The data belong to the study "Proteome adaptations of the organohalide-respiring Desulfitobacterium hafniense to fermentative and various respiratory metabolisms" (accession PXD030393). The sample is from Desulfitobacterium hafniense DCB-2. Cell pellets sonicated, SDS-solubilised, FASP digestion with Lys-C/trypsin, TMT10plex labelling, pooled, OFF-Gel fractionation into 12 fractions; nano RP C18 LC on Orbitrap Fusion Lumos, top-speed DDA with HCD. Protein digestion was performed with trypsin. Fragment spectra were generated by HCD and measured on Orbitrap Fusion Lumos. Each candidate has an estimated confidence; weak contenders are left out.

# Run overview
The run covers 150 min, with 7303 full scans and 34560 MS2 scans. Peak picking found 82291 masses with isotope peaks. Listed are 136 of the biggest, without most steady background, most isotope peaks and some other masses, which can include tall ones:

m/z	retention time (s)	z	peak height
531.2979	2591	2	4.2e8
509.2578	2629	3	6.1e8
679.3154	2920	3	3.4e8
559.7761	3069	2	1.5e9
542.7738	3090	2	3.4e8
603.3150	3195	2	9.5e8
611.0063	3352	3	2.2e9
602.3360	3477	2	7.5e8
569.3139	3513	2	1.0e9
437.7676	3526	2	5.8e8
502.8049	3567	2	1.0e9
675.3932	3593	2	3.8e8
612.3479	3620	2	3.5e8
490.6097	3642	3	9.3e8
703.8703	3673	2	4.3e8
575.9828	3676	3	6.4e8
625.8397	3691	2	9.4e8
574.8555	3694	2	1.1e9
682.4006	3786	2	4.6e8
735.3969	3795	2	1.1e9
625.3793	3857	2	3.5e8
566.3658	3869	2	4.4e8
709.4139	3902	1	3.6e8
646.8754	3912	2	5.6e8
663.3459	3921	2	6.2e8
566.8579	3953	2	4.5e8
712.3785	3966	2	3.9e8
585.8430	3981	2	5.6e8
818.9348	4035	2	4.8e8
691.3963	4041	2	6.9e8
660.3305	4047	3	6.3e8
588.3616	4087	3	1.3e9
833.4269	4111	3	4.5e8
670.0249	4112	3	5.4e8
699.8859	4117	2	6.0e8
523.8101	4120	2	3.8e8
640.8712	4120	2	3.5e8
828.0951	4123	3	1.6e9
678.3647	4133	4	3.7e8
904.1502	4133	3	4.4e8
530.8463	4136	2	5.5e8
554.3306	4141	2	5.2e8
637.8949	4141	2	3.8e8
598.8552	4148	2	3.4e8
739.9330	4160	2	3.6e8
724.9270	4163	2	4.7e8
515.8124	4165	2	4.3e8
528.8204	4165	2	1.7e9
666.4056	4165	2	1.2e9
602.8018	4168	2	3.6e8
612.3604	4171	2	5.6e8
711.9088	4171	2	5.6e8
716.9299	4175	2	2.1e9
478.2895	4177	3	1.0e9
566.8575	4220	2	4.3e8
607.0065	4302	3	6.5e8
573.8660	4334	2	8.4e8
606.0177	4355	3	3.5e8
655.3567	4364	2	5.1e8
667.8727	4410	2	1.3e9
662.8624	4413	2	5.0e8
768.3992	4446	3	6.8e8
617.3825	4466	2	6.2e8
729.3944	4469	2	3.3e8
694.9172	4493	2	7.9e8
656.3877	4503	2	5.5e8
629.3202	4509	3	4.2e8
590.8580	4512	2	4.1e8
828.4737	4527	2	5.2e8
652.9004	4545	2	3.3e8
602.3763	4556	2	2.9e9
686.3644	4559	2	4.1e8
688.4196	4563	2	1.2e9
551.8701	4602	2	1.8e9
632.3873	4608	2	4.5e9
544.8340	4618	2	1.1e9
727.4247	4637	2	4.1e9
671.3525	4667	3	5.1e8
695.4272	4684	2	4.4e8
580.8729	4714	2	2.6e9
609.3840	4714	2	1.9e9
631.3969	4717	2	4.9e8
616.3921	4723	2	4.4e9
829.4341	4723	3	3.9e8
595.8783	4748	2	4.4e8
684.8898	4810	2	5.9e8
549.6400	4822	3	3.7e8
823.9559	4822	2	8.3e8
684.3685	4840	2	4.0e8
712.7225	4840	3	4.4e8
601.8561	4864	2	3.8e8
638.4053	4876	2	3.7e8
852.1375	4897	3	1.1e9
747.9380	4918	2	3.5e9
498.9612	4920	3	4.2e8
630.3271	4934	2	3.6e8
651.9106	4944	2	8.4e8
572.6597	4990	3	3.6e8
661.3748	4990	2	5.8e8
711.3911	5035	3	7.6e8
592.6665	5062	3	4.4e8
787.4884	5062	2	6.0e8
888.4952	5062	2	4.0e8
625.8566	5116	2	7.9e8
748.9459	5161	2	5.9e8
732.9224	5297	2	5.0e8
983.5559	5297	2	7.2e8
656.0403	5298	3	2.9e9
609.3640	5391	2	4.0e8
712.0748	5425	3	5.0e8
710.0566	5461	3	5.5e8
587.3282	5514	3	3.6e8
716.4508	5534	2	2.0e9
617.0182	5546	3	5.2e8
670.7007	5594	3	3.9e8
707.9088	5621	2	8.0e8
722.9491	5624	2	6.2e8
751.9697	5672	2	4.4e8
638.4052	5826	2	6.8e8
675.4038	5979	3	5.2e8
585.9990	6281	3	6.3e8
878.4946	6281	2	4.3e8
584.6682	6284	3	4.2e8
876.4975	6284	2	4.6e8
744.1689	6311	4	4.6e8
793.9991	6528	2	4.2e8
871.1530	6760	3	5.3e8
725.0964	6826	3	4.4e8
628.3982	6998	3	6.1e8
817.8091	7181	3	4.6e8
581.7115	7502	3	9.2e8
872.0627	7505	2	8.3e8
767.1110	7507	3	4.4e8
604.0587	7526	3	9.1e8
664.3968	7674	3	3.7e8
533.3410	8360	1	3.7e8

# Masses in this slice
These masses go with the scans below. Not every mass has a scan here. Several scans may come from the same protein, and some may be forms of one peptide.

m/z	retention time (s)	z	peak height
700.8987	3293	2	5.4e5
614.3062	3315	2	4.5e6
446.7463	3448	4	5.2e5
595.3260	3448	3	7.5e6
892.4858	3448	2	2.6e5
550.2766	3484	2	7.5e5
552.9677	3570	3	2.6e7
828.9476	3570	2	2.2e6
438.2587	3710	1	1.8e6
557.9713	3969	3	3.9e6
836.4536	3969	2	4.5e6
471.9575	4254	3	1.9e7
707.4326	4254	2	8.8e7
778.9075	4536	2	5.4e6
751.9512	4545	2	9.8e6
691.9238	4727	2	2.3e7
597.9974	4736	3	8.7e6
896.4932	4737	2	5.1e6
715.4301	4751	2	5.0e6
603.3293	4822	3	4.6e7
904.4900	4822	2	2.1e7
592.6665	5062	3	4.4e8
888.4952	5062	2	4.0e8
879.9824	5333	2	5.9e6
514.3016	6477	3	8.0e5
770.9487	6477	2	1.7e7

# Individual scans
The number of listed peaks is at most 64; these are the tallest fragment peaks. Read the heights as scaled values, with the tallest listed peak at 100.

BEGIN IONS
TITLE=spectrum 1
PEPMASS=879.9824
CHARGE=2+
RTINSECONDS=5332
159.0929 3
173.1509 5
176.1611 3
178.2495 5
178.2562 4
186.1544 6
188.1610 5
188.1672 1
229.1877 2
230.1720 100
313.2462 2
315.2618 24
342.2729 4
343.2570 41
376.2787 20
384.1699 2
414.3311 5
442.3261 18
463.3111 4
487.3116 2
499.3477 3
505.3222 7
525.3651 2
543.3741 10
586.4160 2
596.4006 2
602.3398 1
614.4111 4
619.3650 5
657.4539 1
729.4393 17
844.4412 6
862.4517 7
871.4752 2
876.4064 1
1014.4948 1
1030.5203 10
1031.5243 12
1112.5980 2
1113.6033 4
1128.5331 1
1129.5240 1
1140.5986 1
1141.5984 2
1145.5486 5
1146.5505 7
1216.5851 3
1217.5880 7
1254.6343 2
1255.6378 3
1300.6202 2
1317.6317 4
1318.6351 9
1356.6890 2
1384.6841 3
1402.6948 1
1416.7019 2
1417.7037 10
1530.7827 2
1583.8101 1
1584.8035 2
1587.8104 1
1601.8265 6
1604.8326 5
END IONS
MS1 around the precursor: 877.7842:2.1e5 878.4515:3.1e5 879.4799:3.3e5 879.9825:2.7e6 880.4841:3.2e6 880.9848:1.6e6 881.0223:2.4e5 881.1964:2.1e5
Call: (tmt)-IVTADWN(-nh3)GANEK(tmt)
Reliability: likely
Matched peaks: 230.1720 -> intact tag; 343.2570 -> b1; 315.2618 -> a1; 376.2787 -> y1; 442.3261 -> b2; 729.4393 -> b5; 1031.5243 -> y7 M+1; 543.3741 -> b3; 1030.5203 -> y7; 505.3222 -> y2; 844.4412 -> y6; 1145.5486 -> y8; 619.3650 -> y3; 414.3311 -> a2; 614.4111 -> b4; 1317.6317 -> y10; 159.0929 -> immonium W; 1216.5851 -> y9; 1416.7019 -> y11; 525.3651 -> b3-H2O; 487.3116 -> y2-H2O; 1112.5980 -> a9; 1300.6202 -> y10-NH3; 596.4006 -> b4-H2O; 871.4752 -> precursor-NH3 2+; 1254.6343 -> b10; 586.4160 -> a4; 1128.5331 -> y8-NH3; 1140.5986 -> b9; 602.3398 -> y3-NH3

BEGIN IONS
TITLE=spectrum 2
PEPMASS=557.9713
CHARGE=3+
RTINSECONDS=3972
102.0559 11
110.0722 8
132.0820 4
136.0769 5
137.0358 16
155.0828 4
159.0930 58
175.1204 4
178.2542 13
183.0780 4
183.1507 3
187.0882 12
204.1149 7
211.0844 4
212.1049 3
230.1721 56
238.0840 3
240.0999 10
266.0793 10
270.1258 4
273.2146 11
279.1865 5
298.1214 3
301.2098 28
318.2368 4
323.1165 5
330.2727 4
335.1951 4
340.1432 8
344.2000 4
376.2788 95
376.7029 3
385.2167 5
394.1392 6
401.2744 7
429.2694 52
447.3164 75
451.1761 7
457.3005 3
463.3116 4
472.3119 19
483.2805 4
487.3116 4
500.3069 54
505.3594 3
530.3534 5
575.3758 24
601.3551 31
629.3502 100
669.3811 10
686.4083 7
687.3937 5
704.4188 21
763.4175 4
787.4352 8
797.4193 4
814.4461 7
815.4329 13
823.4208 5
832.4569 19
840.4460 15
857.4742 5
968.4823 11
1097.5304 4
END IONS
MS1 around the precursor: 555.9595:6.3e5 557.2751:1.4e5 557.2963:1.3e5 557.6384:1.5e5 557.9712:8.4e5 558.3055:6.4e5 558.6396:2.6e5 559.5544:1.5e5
Call: (tmt)-AQAEWH(ox)EQAK(tmt)
Reliability: probable
Matched peaks: 629.3502 -> b4; 376.2788 -> y1; 447.3164 -> y2; 159.0930 -> immonium W; 230.1721 -> intact tag; 500.3069 -> b3; 429.2694 -> b2; 601.3551 -> a4; 301.2098 -> b1; 575.3758 -> y3; 704.4188 -> y4; 472.3119 -> a3; 840.4460 -> y5-NH3; 815.4329 -> b5; 968.4823 -> b6; 102.0559 -> immonium E; 273.2146 -> a1; 340.1432 -> int(WH(ox)); 110.0722 -> immonium H; 787.4352 -> a5; 686.4083 -> y4-H2O; 401.2744 -> a2; 687.3937 -> y4-NH3; 857.4742 -> y5; 1097.5304 -> b7; 344.2000 -> y4-NH3 2+; 797.4193 -> b5-H2O; 483.2805 -> b3-NH3

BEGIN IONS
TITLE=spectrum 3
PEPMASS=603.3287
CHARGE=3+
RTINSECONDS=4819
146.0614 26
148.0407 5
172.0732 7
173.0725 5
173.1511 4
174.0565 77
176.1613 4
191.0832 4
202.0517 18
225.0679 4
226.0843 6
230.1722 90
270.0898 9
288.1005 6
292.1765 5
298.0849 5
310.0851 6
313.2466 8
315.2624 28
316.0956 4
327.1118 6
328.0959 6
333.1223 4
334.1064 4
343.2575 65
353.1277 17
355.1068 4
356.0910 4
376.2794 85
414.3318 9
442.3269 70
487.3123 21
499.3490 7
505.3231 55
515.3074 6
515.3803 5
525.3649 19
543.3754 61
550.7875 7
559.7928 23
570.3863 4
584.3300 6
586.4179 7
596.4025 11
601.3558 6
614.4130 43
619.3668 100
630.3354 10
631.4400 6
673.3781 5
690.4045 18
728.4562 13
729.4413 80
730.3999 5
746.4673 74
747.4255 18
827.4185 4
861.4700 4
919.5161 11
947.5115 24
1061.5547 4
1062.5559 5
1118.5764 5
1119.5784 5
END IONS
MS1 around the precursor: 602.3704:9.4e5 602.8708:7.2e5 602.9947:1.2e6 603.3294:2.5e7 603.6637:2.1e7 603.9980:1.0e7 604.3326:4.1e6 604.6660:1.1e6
Call: (tmt)-IVTADW(diox)NGANEK(tmt)
Reliability: probable
Matched peaks: 619.3668 -> y3; 230.1722 -> intact tag; 376.2794 -> y1; 729.4413 -> b5; 442.3269 -> b2; 343.2575 -> b1; 543.3754 -> b3; 505.3231 -> y2; 614.4130 -> b4; 315.2624 -> a1; 947.5115 -> b6; 487.3123 -> y2-H2O; 525.3649 -> b3-H2O; 690.4045 -> y4; 747.4255 -> y5; 596.4025 -> b4-H2O; 919.5161 -> a6; 414.3318 -> a2; 586.4179 -> a4; 172.0732 -> int(NG); 601.3558 -> y3-H2O; 730.3999 -> y5-NH3; 673.3781 -> y4-NH3; 1119.5784 -> b8 M+1; 515.3803 -> a3; 1118.5764 -> b8; 1062.5559 -> b7 M+1; 1061.5547 -> b7; 861.4700 -> y6; 334.1064 -> int(DW(diox)); 333.1223 -> int(W(diox)N)

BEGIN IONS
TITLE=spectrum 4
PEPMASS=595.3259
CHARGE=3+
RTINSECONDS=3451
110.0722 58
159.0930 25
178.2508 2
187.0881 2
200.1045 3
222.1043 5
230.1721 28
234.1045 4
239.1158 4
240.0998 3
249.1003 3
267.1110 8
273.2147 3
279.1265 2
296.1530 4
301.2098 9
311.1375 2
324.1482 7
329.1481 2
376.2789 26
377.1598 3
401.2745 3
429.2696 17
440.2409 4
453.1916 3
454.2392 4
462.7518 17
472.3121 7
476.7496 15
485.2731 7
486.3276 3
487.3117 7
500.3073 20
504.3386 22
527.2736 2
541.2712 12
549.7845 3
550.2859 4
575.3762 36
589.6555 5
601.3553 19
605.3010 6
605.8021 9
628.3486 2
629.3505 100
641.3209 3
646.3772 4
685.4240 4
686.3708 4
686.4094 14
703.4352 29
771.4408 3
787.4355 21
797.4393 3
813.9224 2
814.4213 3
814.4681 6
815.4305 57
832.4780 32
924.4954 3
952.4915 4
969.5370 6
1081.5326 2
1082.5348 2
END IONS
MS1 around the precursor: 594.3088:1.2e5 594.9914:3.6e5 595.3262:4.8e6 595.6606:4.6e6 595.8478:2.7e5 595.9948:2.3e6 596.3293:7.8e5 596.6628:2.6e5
Call: (tmt)-AQAEWHEQAQK(tmt)
Reliability: confident
Matched peaks: 629.3505 -> b4; 110.0722 -> immonium H; 815.4305 -> b5; 575.3762 -> y3; 832.4780 -> y5; 703.4352 -> y4; 230.1721 -> intact tag; 376.2789 -> y1; 159.0930 -> immonium W; 504.3386 -> y2; 787.4355 -> a5; 500.3073 -> b3; 601.3553 -> a4; 429.2696 -> b2; 476.7496 -> b6 2+; 686.4094 -> y4-NH3; 541.2712 -> b7 2+; 301.2098 -> b1; 267.1110 -> int(HE); 485.2731 -> y6 2+; 487.3117 -> y2-NH3; 324.1482 -> int(WH); 472.3121 -> a3; 969.5370 -> y6; 814.4681 -> y5-H2O; 605.3010 -> b8 2+; 589.6555 -> precursor-NH3 3+; 296.1530 -> int(WH-CO); 239.1158 -> int(HE-CO); 952.4915 -> b6; 685.4240 -> y4-H2O; 249.1003 -> int(HE-H2O); 453.1916 -> int(EWH); 273.2147 -> a1; 924.4954 -> a6; 200.1045 -> int(QA); 401.2745 -> a2; 486.3276 -> y2-H2O; 1082.5348 -> b7 M+1; 1081.5326 -> b7; 311.1375 -> int(QAE-H2O); 329.1481 -> int(QAE)

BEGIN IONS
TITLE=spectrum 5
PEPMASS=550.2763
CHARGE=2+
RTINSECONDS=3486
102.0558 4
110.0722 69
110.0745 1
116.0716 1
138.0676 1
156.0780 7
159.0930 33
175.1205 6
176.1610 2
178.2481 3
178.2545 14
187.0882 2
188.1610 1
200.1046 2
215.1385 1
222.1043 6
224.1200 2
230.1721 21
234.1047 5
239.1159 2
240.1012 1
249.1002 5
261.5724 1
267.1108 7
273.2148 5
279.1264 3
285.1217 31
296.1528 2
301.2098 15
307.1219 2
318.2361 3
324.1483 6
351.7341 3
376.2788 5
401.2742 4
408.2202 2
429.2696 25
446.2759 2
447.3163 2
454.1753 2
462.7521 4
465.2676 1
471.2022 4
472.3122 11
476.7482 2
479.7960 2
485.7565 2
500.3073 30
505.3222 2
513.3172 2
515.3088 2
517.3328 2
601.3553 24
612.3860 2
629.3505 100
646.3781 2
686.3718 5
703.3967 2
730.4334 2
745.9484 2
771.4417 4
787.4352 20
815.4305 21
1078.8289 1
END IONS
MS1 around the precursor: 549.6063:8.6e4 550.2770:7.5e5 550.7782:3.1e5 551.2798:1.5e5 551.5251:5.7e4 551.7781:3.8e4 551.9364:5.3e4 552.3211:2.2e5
Relative to scan 4, the neutral mass is about 684.42 Da lighter. Recurring here: that scan's b1, b2, b3, b4, b5 and b6 2+. Moved by the same mass: scan 4's y6 to 285.1217 (y2 here).
Call: (tmt)-AQAEWHE
Reliability: confident
Matched peaks: 629.3505 -> b4; 110.0722 -> immonium H; 159.0930 -> immonium W; 285.1217 -> y2; 500.3073 -> b3; 429.2696 -> b2; 601.3553 -> a4; 815.4305 -> b5; 230.1721 -> intact tag; 787.4352 -> a5; 301.2098 -> b1; 472.3122 -> a3; 267.1108 -> y2-H2O; 324.1483 -> int(WH); 273.2148 -> a1; 401.2742 -> a2; 471.2022 -> y3; 102.0558 -> immonium E; 476.7482 -> b6 2+; 296.1528 -> int(WH-CO); 200.1046 -> int(QA)

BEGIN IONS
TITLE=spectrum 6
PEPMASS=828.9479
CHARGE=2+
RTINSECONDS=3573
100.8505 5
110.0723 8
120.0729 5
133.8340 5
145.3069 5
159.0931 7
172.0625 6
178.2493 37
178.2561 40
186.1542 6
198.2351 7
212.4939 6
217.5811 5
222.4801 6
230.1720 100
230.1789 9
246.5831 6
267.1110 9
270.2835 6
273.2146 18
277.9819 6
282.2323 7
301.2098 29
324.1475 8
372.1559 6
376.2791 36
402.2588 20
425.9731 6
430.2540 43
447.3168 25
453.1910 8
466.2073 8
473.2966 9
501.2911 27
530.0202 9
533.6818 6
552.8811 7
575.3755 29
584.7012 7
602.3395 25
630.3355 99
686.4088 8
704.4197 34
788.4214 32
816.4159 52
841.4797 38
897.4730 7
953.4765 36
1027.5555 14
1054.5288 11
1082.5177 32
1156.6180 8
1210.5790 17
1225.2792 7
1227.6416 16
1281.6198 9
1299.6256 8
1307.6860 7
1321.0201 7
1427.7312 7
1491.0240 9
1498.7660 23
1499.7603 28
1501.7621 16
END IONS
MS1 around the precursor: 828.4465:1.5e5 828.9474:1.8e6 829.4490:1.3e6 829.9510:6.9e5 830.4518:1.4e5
Against scan 2, the neutral mass is about 15.01 Da lighter. The peaks in common include that scan's b1, y1, y2, y3 and y4. Shifted by that mass: scan 2's b6 to 953.4765, b7 to 1082.5177.
Call: (tmt)-AQ(deam)AEWHEQAK(tmt)
Reliability: confident
Matched peaks: 230.1720 -> intact tag; 630.3355 -> b4; 816.4159 -> b5; 430.2540 -> b2; 841.4797 -> y5; 376.2791 -> y1; 953.4765 -> b6; 704.4197 -> y4; 788.4214 -> a5; 1082.5177 -> b7; 301.2098 -> b1; 575.3755 -> y3; 501.2911 -> b3; 447.3168 -> y2; 602.3395 -> a4; 402.2588 -> a2; 273.2146 -> a1; 1210.5790 -> b8; 1227.6416 -> y8; 1027.5555 -> y6; 1054.5288 -> a7; 1281.6198 -> b9; 473.2966 -> a3; 267.1110 -> int(HE); 686.4088 -> y4-H2O; 466.2073 -> int(HEQA); 110.0723 -> immonium H; 453.1910 -> int(EWH); 324.1475 -> int(WH); 159.0931 -> immonium W

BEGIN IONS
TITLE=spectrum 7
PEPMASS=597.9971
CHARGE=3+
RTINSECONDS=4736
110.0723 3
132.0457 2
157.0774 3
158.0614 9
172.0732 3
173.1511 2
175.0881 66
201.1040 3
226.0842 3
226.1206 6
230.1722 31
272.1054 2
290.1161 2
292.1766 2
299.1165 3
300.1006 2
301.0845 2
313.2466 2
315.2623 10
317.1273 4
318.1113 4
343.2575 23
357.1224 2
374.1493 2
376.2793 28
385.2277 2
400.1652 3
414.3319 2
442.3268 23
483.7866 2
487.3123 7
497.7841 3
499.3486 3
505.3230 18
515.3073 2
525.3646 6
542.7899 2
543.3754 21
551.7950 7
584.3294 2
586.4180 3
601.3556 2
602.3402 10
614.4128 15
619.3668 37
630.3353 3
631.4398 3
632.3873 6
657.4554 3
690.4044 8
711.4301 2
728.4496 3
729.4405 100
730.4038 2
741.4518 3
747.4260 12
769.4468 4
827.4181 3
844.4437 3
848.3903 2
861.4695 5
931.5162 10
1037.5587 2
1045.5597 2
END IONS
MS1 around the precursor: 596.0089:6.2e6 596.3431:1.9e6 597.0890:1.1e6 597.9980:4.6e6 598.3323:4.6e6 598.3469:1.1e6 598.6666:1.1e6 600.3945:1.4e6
Compared with scan 3, this peptide measures about 15.99 Da lighter. Recurring here: scan 3's b4, b5, y1, y2, y3, y4, y5 and y6. Moved by the same mass: scan 3's b6 to 931.5162, b7 to 1045.5597.
Call: (tmt)-IVTADW(ox)NGANEK(tmt)
Reliability: probable
Matched peaks: 729.4405 -> b5; 619.3668 -> y3; 230.1722 -> intact tag; 376.2793 -> y1; 442.3268 -> b2; 343.2575 -> b1; 543.3754 -> b3; 505.3230 -> y2; 614.4128 -> b4; 747.4260 -> y5; 602.3402 -> y3-NH3; 315.2623 -> a1; 931.5162 -> b6; 690.4044 -> y4; 487.3123 -> y2-H2O; 525.3646 -> b3-H2O; 861.4695 -> y6; 317.1273 -> int(W(ox)N); 318.1113 -> int(DW(ox)); 844.4437 -> y6-NH3; 172.0732 -> int(NG); 586.4180 -> a4; 290.1161 -> int(DW(ox)-CO); 414.3319 -> a2; 711.4301 -> b5-H2O; 730.4038 -> y5-NH3; 601.3556 -> y3-H2O; 374.1493 -> int(W(ox)NG); 1045.5597 -> b7

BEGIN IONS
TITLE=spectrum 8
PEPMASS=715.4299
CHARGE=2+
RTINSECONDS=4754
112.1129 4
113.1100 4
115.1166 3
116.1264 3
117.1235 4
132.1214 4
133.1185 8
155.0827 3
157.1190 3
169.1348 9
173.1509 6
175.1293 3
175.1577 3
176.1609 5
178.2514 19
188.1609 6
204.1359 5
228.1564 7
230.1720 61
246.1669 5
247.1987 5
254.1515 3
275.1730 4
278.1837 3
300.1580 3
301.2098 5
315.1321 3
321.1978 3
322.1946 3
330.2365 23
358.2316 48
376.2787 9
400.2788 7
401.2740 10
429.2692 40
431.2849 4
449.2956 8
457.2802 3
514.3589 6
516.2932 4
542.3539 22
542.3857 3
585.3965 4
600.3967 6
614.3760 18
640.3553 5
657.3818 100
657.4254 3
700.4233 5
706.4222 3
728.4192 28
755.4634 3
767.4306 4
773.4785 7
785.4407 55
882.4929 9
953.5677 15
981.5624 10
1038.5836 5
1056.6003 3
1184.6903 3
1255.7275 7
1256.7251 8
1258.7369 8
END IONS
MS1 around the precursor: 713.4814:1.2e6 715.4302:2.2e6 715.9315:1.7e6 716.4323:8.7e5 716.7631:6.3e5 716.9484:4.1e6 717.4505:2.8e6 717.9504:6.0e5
Call: unknown

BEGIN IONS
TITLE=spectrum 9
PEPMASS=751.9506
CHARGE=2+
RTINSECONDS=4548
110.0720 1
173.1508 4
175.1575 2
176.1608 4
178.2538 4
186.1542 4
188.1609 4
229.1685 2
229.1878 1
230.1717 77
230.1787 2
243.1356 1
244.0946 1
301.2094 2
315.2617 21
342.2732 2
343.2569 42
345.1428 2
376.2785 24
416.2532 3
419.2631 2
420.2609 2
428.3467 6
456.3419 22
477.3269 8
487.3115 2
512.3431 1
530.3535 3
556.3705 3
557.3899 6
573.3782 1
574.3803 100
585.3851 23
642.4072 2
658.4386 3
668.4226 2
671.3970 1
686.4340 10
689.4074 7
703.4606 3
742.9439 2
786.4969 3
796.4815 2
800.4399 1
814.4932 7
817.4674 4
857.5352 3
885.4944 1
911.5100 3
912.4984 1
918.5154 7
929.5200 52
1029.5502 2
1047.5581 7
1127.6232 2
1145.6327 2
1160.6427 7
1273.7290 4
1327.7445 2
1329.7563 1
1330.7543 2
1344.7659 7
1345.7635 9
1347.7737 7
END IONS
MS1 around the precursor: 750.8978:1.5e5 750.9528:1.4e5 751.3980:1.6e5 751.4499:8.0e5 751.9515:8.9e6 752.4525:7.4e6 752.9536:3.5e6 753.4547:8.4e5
Call: (tmt)-LIETQDPTK(tmt)
Reliability: confident
Matched peaks: 574.3803 -> y3; 230.1717 -> intact tag; 929.5200 -> b6; 343.2569 -> b1; 376.2785 -> y1; 585.3851 -> b3; 456.3419 -> b2; 315.2617 -> a1; 686.4340 -> b4; 477.3269 -> y2; 689.4074 -> y4; 918.5154 -> y6; 814.4932 -> b5; 1160.6427 -> y8; 1047.5581 -> y7; 428.3467 -> a2; 557.3899 -> a3; 817.4674 -> y5; 658.4386 -> a4; 786.4969 -> a5; 911.5100 -> b6-H2O; 556.3705 -> y3-H2O; 1127.6232 -> b8; 345.1428 -> int(TQD); 668.4226 -> b4-H2O; 1029.5502 -> y7-H2O; 796.4815 -> b5-H2O; 742.9439 -> precursor-H2O 2+; 800.4399 -> y5-NH3; 243.1356 -> int(IE); 912.4984 -> b6-NH3; 244.0946 -> int(QD); 671.3970 -> y4-H2O

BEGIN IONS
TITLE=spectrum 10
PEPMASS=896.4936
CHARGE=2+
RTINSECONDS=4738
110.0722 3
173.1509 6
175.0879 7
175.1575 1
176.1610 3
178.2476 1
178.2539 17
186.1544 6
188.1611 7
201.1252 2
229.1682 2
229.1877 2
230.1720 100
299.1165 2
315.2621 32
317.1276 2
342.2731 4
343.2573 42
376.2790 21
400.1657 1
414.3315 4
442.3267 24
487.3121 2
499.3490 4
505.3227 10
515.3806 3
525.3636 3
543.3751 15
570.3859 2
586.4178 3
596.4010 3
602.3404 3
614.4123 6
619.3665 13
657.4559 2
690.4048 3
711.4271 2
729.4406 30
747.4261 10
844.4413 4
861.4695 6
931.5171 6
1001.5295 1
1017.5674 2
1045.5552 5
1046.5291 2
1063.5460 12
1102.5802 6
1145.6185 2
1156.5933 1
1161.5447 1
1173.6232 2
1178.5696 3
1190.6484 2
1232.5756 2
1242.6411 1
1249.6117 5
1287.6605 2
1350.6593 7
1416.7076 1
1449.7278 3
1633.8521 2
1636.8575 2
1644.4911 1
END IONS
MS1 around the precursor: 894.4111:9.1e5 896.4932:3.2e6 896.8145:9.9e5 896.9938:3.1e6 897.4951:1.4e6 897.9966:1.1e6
Same neutral mass as scan 7, in a different charge state and at about the same time. Shared peaks include that scan's b6, b7, y1, y2, y3, y4, y5 and y6.
Call: (tmt)-IVTADW(ox)NGANEK(tmt)
Reliability: probable
Matched peaks: 230.1720 -> intact tag; 343.2573 -> b1; 315.2621 -> a1; 729.4406 -> b5; 442.3267 -> b2; 376.2790 -> y1; 543.3751 -> b3; 619.3665 -> y3; 1063.5460 -> y7; 747.4261 -> y5; 505.3227 -> y2; 1350.6593 -> y10; 861.4695 -> y6; 1102.5802 -> b8; 931.5171 -> b6; 614.4123 -> b4; 1249.6117 -> y9; 1045.5552 -> b7; 414.3315 -> a2; 844.4413 -> y6-NH3; 1449.7278 -> y11; 1178.5696 -> y8; 525.3636 -> b3-H2O; 690.4048 -> y4; 602.3404 -> y3-NH3; 596.4010 -> b4-H2O; 586.4178 -> a4; 515.3806 -> a3; 1173.6232 -> b9; 1046.5291 -> y7-NH3; 487.3121 -> y2-H2O; 1145.6185 -> a9; 711.4271 -> b5-H2O; 1287.6605 -> b10; 317.1276 -> int(W(ox)N); 1017.5674 -> a7; 201.1252 -> int(VT); 1232.5756 -> y9-NH3; 1416.7076 -> b11; 1156.5933 -> b9-NH3; 1161.5447 -> y8-NH3

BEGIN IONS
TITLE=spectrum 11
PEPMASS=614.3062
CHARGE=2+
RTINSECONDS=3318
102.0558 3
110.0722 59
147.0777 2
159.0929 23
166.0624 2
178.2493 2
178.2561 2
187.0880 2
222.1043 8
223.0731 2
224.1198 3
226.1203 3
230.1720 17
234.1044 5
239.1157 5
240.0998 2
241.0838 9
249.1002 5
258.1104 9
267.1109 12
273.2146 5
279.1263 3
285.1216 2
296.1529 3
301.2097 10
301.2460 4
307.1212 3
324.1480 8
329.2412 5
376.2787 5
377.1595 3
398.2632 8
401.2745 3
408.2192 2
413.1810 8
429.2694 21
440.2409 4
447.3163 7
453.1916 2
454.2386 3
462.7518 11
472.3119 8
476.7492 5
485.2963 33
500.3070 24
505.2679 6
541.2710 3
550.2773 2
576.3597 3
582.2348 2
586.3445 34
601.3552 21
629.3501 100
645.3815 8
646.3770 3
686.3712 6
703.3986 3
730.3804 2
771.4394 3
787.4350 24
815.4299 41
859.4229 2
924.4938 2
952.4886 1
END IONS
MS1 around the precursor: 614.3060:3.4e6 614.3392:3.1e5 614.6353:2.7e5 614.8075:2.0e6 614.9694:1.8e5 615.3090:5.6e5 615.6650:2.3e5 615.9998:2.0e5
Relative to scan 5, this peptide measures about 128.06 Da heavier. Shared peaks include scan 5's b1, b2, b3, b4, b5 and b6 2+. Shifted by that mass: scan 5's y2 to 413.1810 (y3 here).
Call: (tmt)-AQAEWHEQ
Reliability: confident
Matched peaks: 629.3501 -> b4; 110.0722 -> immonium H; 815.4299 -> b5; 500.3070 -> b3; 787.4350 -> a5; 159.0929 -> immonium W; 429.2694 -> b2; 601.3552 -> a4; 230.1720 -> intact tag; 267.1109 -> int(HE); 301.2097 -> b1; 258.1104 -> y2-H2O; 413.1810 -> y3; 324.1480 -> int(WH); 472.3119 -> a3; 249.1002 -> int(HE-H2O); 476.7492 -> b6 2+; 273.2146 -> a1; 239.1157 -> int(HE-CO); 401.2745 -> a2; 296.1529 -> int(WH-CO); 102.0558 -> immonium E; 541.2710 -> b7 2+; 453.1916 -> int(EWH); 147.0777 -> y1; 582.2348 -> y4-NH3; 924.4938 -> a6; 952.4886 -> b6

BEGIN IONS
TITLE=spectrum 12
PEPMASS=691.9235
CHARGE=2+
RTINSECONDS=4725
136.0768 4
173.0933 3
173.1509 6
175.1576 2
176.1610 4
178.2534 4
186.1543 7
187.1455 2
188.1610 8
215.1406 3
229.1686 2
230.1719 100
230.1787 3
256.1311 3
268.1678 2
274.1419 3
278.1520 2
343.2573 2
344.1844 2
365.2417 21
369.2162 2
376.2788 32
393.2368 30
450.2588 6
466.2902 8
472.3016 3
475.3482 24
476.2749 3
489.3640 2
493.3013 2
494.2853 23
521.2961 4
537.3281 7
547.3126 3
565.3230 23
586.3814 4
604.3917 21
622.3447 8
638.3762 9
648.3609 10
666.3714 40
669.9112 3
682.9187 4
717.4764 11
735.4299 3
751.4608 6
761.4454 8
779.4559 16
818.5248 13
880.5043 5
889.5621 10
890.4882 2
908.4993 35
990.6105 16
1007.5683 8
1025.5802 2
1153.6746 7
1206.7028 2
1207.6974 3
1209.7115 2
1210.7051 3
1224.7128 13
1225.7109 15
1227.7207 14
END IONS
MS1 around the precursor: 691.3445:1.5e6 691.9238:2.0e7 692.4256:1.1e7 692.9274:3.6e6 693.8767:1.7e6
Call: (tmt)-YTATIEVK(tmt)
Reliability: confident
Matched peaks: 230.1719 -> intact tag; 666.3714 -> b4; 908.4993 -> b6; 376.2788 -> y1; 393.2368 -> b1; 475.3482 -> y2; 565.3230 -> b3; 494.2853 -> b2; 365.2417 -> a1; 604.3917 -> y3; 779.4559 -> b5; 990.6105 -> y7; 818.5248 -> y5; 717.4764 -> y4; 889.5621 -> y6; 648.3609 -> b4-H2O; 638.3762 -> a4; 466.2902 -> a2; 1007.5683 -> b7; 761.4454 -> b5-H2O; 537.3281 -> a3; 751.4608 -> a5; 880.5043 -> a6; 136.0768 -> immonium Y; 586.3814 -> y3-H2O; 682.9187 -> precursor-H2O 2+; 256.1311 -> int(TAT-H2O); 476.2749 -> b2-H2O; 215.1406 -> int(TI); 274.1419 -> int(TAT); 173.0933 -> int(TA); 547.3126 -> b3-H2O; 187.1455 -> int(TI-CO); 344.1844 -> int(TIE); 890.4882 -> b6-H2O

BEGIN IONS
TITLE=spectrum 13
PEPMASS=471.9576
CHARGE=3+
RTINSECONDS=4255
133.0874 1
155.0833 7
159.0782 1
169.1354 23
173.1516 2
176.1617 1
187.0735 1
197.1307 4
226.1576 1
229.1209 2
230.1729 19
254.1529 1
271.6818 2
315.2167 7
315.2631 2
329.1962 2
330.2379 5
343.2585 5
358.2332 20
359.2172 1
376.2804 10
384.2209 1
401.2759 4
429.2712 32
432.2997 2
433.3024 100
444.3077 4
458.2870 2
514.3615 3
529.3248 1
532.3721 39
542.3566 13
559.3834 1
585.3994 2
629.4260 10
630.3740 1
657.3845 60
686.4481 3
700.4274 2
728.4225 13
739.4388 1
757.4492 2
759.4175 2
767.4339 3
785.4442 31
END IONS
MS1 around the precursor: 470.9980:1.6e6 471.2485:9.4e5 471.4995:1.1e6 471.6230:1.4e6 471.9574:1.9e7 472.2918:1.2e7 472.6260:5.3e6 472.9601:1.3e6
Call: (tmt)-QALDAGPVGK(tmt)
Reliability: confident
Matched peaks: 433.3024 -> y2; 657.3845 -> b4; 532.3721 -> y3; 429.2712 -> b2; 785.4442 -> b6; 169.1354 -> int(PV-CO); 358.2332 -> b1; 230.1729 -> intact tag; 542.3566 -> b3; 728.4225 -> b5; 629.4260 -> y4; 376.2804 -> y1; 155.0833 -> int(GP); 315.2167 -> y4 2+; 330.2379 -> a1; 401.2759 -> a2; 197.1307 -> int(PV); 686.4481 -> y5; 514.3615 -> a3; 767.4339 -> b6-H2O; 700.4274 -> a5; 229.1209 -> int(LD); 757.4492 -> a6; 254.1529 -> int(GPV); 187.0735 -> int(DA); 159.0782 -> int(DA-CO)

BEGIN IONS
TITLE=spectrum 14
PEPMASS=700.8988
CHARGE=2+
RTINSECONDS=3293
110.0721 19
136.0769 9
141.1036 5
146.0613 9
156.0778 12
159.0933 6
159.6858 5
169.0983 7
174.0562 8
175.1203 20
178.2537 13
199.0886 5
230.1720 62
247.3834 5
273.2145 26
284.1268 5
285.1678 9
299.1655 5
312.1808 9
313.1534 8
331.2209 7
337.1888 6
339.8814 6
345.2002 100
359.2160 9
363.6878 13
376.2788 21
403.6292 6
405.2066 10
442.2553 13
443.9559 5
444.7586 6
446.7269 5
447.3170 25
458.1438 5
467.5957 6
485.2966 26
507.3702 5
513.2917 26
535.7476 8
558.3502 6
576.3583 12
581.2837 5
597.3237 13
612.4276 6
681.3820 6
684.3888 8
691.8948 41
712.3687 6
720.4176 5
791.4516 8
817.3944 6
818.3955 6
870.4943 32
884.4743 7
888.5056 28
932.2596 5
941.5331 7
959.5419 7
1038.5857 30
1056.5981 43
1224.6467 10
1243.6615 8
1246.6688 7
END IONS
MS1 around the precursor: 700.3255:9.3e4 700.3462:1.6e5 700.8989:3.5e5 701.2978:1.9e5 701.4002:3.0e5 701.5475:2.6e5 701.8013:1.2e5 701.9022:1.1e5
Call: no confident match

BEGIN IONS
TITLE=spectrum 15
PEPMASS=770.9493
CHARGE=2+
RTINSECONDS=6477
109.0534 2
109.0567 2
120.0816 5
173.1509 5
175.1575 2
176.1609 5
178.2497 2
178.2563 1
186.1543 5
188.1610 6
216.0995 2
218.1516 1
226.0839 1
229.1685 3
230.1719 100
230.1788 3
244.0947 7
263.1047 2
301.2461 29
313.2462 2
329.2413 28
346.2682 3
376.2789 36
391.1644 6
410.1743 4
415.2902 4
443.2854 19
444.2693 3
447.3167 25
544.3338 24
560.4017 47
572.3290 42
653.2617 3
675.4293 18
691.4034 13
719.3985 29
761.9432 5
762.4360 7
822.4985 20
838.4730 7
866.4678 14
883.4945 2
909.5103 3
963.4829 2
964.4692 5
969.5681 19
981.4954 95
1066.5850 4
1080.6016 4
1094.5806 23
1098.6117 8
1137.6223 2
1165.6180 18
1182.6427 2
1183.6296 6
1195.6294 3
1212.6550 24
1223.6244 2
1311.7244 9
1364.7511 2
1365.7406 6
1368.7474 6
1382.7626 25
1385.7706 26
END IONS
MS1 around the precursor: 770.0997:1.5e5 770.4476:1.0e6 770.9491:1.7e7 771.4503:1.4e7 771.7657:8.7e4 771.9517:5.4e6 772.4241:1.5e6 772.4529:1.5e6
Call: (tmt)-VNEFFDLAK(tmt)
Reliability: confident
Matched peaks: 230.1719 -> intact tag; 981.4954 -> b6; 560.4017 -> y3; 572.3290 -> b3; 376.2789 -> y1; 301.2461 -> a1; 719.3985 -> b4; 329.2413 -> b1; 447.3167 -> y2; 1212.6550 -> y8; 544.3338 -> a3; 1094.5806 -> b7; 822.4985 -> y5; 443.2854 -> b2; 969.5681 -> y6; 675.4293 -> y4; 1165.6180 -> b8; 866.4678 -> b5; 691.4034 -> a4; 1098.6117 -> y7; 762.4360 -> precursor-NH3 2+; 244.0947 -> int(NE); 838.4730 -> a5; 391.1644 -> int(NEF); 964.4692 -> b6-NH3; 120.0816 -> immonium F; 761.9432 -> precursor-H2O 2+; 1066.5850 -> a7; 410.1743 -> int(FFD); 1080.6016 -> y7-H2O; 415.2902 -> a2; 1195.6294 -> y8-NH3; 263.1047 -> int(FD); 963.4829 -> b6-H2O; 216.0995 -> int(NE-CO); 1137.6223 -> a8; 226.0839 -> int(NE-H2O)

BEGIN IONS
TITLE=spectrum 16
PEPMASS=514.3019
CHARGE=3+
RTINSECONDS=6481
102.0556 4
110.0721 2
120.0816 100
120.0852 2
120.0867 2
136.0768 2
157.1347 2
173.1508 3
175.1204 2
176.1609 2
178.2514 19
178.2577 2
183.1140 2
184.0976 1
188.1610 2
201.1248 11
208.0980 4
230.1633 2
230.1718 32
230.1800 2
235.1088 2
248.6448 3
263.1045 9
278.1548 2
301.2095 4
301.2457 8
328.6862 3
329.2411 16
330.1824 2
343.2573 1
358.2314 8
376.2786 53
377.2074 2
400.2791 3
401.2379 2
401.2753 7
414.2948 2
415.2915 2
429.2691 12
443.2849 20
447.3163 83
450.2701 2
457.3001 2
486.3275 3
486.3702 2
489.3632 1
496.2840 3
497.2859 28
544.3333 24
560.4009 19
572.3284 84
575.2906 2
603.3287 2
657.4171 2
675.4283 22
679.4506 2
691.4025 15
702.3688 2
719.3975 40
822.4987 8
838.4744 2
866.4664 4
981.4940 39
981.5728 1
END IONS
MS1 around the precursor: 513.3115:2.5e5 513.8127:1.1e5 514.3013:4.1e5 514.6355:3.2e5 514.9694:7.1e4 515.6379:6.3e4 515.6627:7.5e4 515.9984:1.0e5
The same neutral mass as scan 15, at another charge and at about the same time. Shared peaks include scan 15's b4, b5, b6, y1, y2, y3, y4 and y5.
Call: (tmt)-VNEFFDLAK(tmt)
Reliability: confident
Matched peaks: 120.0816 -> immonium F; 572.3284 -> b3; 447.3163 -> y2; 376.2786 -> y1; 719.3975 -> b4; 981.4940 -> b6; 230.1718 -> intact tag; 544.3333 -> a3; 675.4283 -> y4; 443.2849 -> b2; 560.4009 -> y3; 329.2411 -> b1; 691.4025 -> a4; 263.1045 -> int(FD); 301.2457 -> a1; 822.4987 -> y5; 866.4664 -> b5; 102.0556 -> immonium E; 235.1088 -> int(FD-CO); 838.4744 -> a5; 657.4171 -> y4-H2O; 415.2915 -> a2; 702.3688 -> b4-NH3

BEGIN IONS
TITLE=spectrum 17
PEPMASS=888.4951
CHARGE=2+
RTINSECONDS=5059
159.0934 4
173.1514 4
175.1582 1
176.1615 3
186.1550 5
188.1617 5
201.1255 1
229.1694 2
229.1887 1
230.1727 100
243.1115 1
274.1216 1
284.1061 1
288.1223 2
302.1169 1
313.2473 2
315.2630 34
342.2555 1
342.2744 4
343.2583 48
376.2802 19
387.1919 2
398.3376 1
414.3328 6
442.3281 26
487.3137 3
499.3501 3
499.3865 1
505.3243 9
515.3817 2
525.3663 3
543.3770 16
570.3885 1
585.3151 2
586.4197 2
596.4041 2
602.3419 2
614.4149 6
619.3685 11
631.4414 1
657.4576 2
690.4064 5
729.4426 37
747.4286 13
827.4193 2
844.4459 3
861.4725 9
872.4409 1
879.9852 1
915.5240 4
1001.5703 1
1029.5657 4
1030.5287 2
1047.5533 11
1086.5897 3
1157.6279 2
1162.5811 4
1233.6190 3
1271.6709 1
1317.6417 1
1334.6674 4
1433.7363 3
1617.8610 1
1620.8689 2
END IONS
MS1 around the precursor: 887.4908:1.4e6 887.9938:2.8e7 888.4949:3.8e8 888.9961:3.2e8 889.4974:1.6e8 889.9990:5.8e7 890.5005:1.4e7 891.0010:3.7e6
Relative to scan 7, the neutral mass is about 15.99 Da lighter. Recurring here: that scan's b4, b5, y1, y2, y3, y4, y5 and y6. Moved by the same mass: scan 7's b6 to 915.5240, b7 to 1029.5657.
Call: (tmt)-IVTADWNGANEK(tmt)
Reliability: confident
Matched peaks: 230.1727 -> intact tag; 343.2583 -> b1; 729.4426 -> b5; 315.2630 -> a1; 442.3281 -> b2; 376.2802 -> y1; 543.3770 -> b3; 747.4286 -> y5; 619.3685 -> y3; 1047.5533 -> y7; 505.3243 -> y2; 861.4725 -> y6; 614.4149 -> b4; 414.3328 -> a2; 690.4064 -> y4; 1029.5657 -> b7; 159.0934 -> immonium W; 1334.6674 -> y10; 1162.5811 -> y8; 915.5240 -> b6; 1086.5897 -> b8; 1433.7363 -> y11; 844.4459 -> y6-NH3; 525.3663 -> b3-H2O; 1233.6190 -> y9; 487.3137 -> y2-H2O; 515.3817 -> a3; 1030.5287 -> y7-NH3; 288.1223 -> int(TAD); 602.3419 -> y3-NH3; 596.4041 -> b4-H2O; 387.1919 -> int(VTAD); 586.4197 -> a4; 1157.6279 -> b9; 1271.6709 -> b10; 201.1255 -> int(VT); 1317.6417 -> y10-NH3; 879.9852 -> precursor-NH3 2+; 274.1216 -> int(DW-CO); 302.1169 -> int(DW); 243.1115 -> int(NGA); 1001.5703 -> a7

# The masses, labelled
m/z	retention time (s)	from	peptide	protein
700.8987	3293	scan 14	no label	-
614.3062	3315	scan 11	(tmt)-AQAEWHEQ	Major membrane immunogen, membrane-anchored lipoprotein (B8FP30)
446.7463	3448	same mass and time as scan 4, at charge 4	(tmt)-AQAEWHEQAQK(tmt)	Major membrane immunogen, membrane-anchored lipoprotein (B8FP30)
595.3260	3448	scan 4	(tmt)-AQAEWHEQAQK(tmt)	Major membrane immunogen, membrane-anchored lipoprotein (B8FP30)
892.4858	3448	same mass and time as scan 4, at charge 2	(tmt)-AQAEWHEQAQK(tmt)	Major membrane immunogen, membrane-anchored lipoprotein (B8FP30)
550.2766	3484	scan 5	(tmt)-AQAEWHE	Major membrane immunogen, membrane-anchored lipoprotein (B8FP30)
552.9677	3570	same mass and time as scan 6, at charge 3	(tmt)-AQ(deam)AEWHEQAK(tmt)	Major membrane immunogen, membrane-anchored lipoprotein (B8FP30)
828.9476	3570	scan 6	(tmt)-AQ(deam)AEWHEQAK(tmt)	Major membrane immunogen, membrane-anchored lipoprotein (B8FP30)
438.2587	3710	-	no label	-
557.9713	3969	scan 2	(tmt)-AQAEWH(ox)EQAK(tmt)	Major membrane immunogen, membrane-anchored lipoprotein (B8FP30)
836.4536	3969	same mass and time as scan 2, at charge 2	(tmt)-AQAEWH(ox)EQAK(tmt)	Major membrane immunogen, membrane-anchored lipoprotein (B8FP30)
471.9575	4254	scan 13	(tmt)-QALDAGPVGK(tmt)	Major membrane immunogen, membrane-anchored lipoprotein (B8FP30)
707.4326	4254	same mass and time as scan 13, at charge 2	(tmt)-QALDAGPVGK(tmt)	Major membrane immunogen, membrane-anchored lipoprotein (B8FP30)
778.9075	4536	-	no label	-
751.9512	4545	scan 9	(tmt)-LIETQDPTK(tmt)	Major membrane immunogen, membrane-anchored lipoprotein (B8FP30)
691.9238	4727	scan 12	(tmt)-YTATIEVK(tmt)	Major membrane immunogen, membrane-anchored lipoprotein (B8FP30)
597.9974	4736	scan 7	(tmt)-IVTADW(ox)NGANEK(tmt)	Major membrane immunogen, membrane-anchored lipoprotein (B8FP30)
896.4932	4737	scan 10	(tmt)-IVTADW(ox)NGANEK(tmt)	Major membrane immunogen, membrane-anchored lipoprotein (B8FP30)
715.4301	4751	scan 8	no label	-
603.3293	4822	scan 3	(tmt)-IVTADW(diox)NGANEK(tmt)	Major membrane immunogen, membrane-anchored lipoprotein (B8FP30)
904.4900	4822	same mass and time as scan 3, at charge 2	(tmt)-IVTADW(diox)NGANEK(tmt)	Major membrane immunogen, membrane-anchored lipoprotein (B8FP30)
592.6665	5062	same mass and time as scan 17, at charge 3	(tmt)-IVTADWNGANEK(tmt)	Major membrane immunogen, membrane-anchored lipoprotein (B8FP30)
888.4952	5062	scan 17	(tmt)-IVTADWNGANEK(tmt)	Major membrane immunogen, membrane-anchored lipoprotein (B8FP30)
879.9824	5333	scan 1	(tmt)-IVTADWN(-nh3)GANEK(tmt) (uncertain)	Major membrane immunogen, membrane-anchored lipoprotein (B8FP30), if the peptide is right
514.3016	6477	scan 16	(tmt)-VNEFFDLAK(tmt)	Major membrane immunogen, membrane-anchored lipoprotein (B8FP30)
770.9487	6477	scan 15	(tmt)-VNEFFDLAK(tmt)	Major membrane immunogen, membrane-anchored lipoprotein (B8FP30)

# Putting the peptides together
- Scans 2, 3, 4, 5, 6, 7, 9, 10, 11, 12, 13, 15, 16 and 17: 9 peptides of Major membrane immunogen, membrane-anchored lipoprotein (Dhaf_1503, B8FP30). These scans cover residues 61-68, 72-83, 105-115, 120-128, 148-166 and 232-241 of its 415 residues. Scan 1 may belong here too.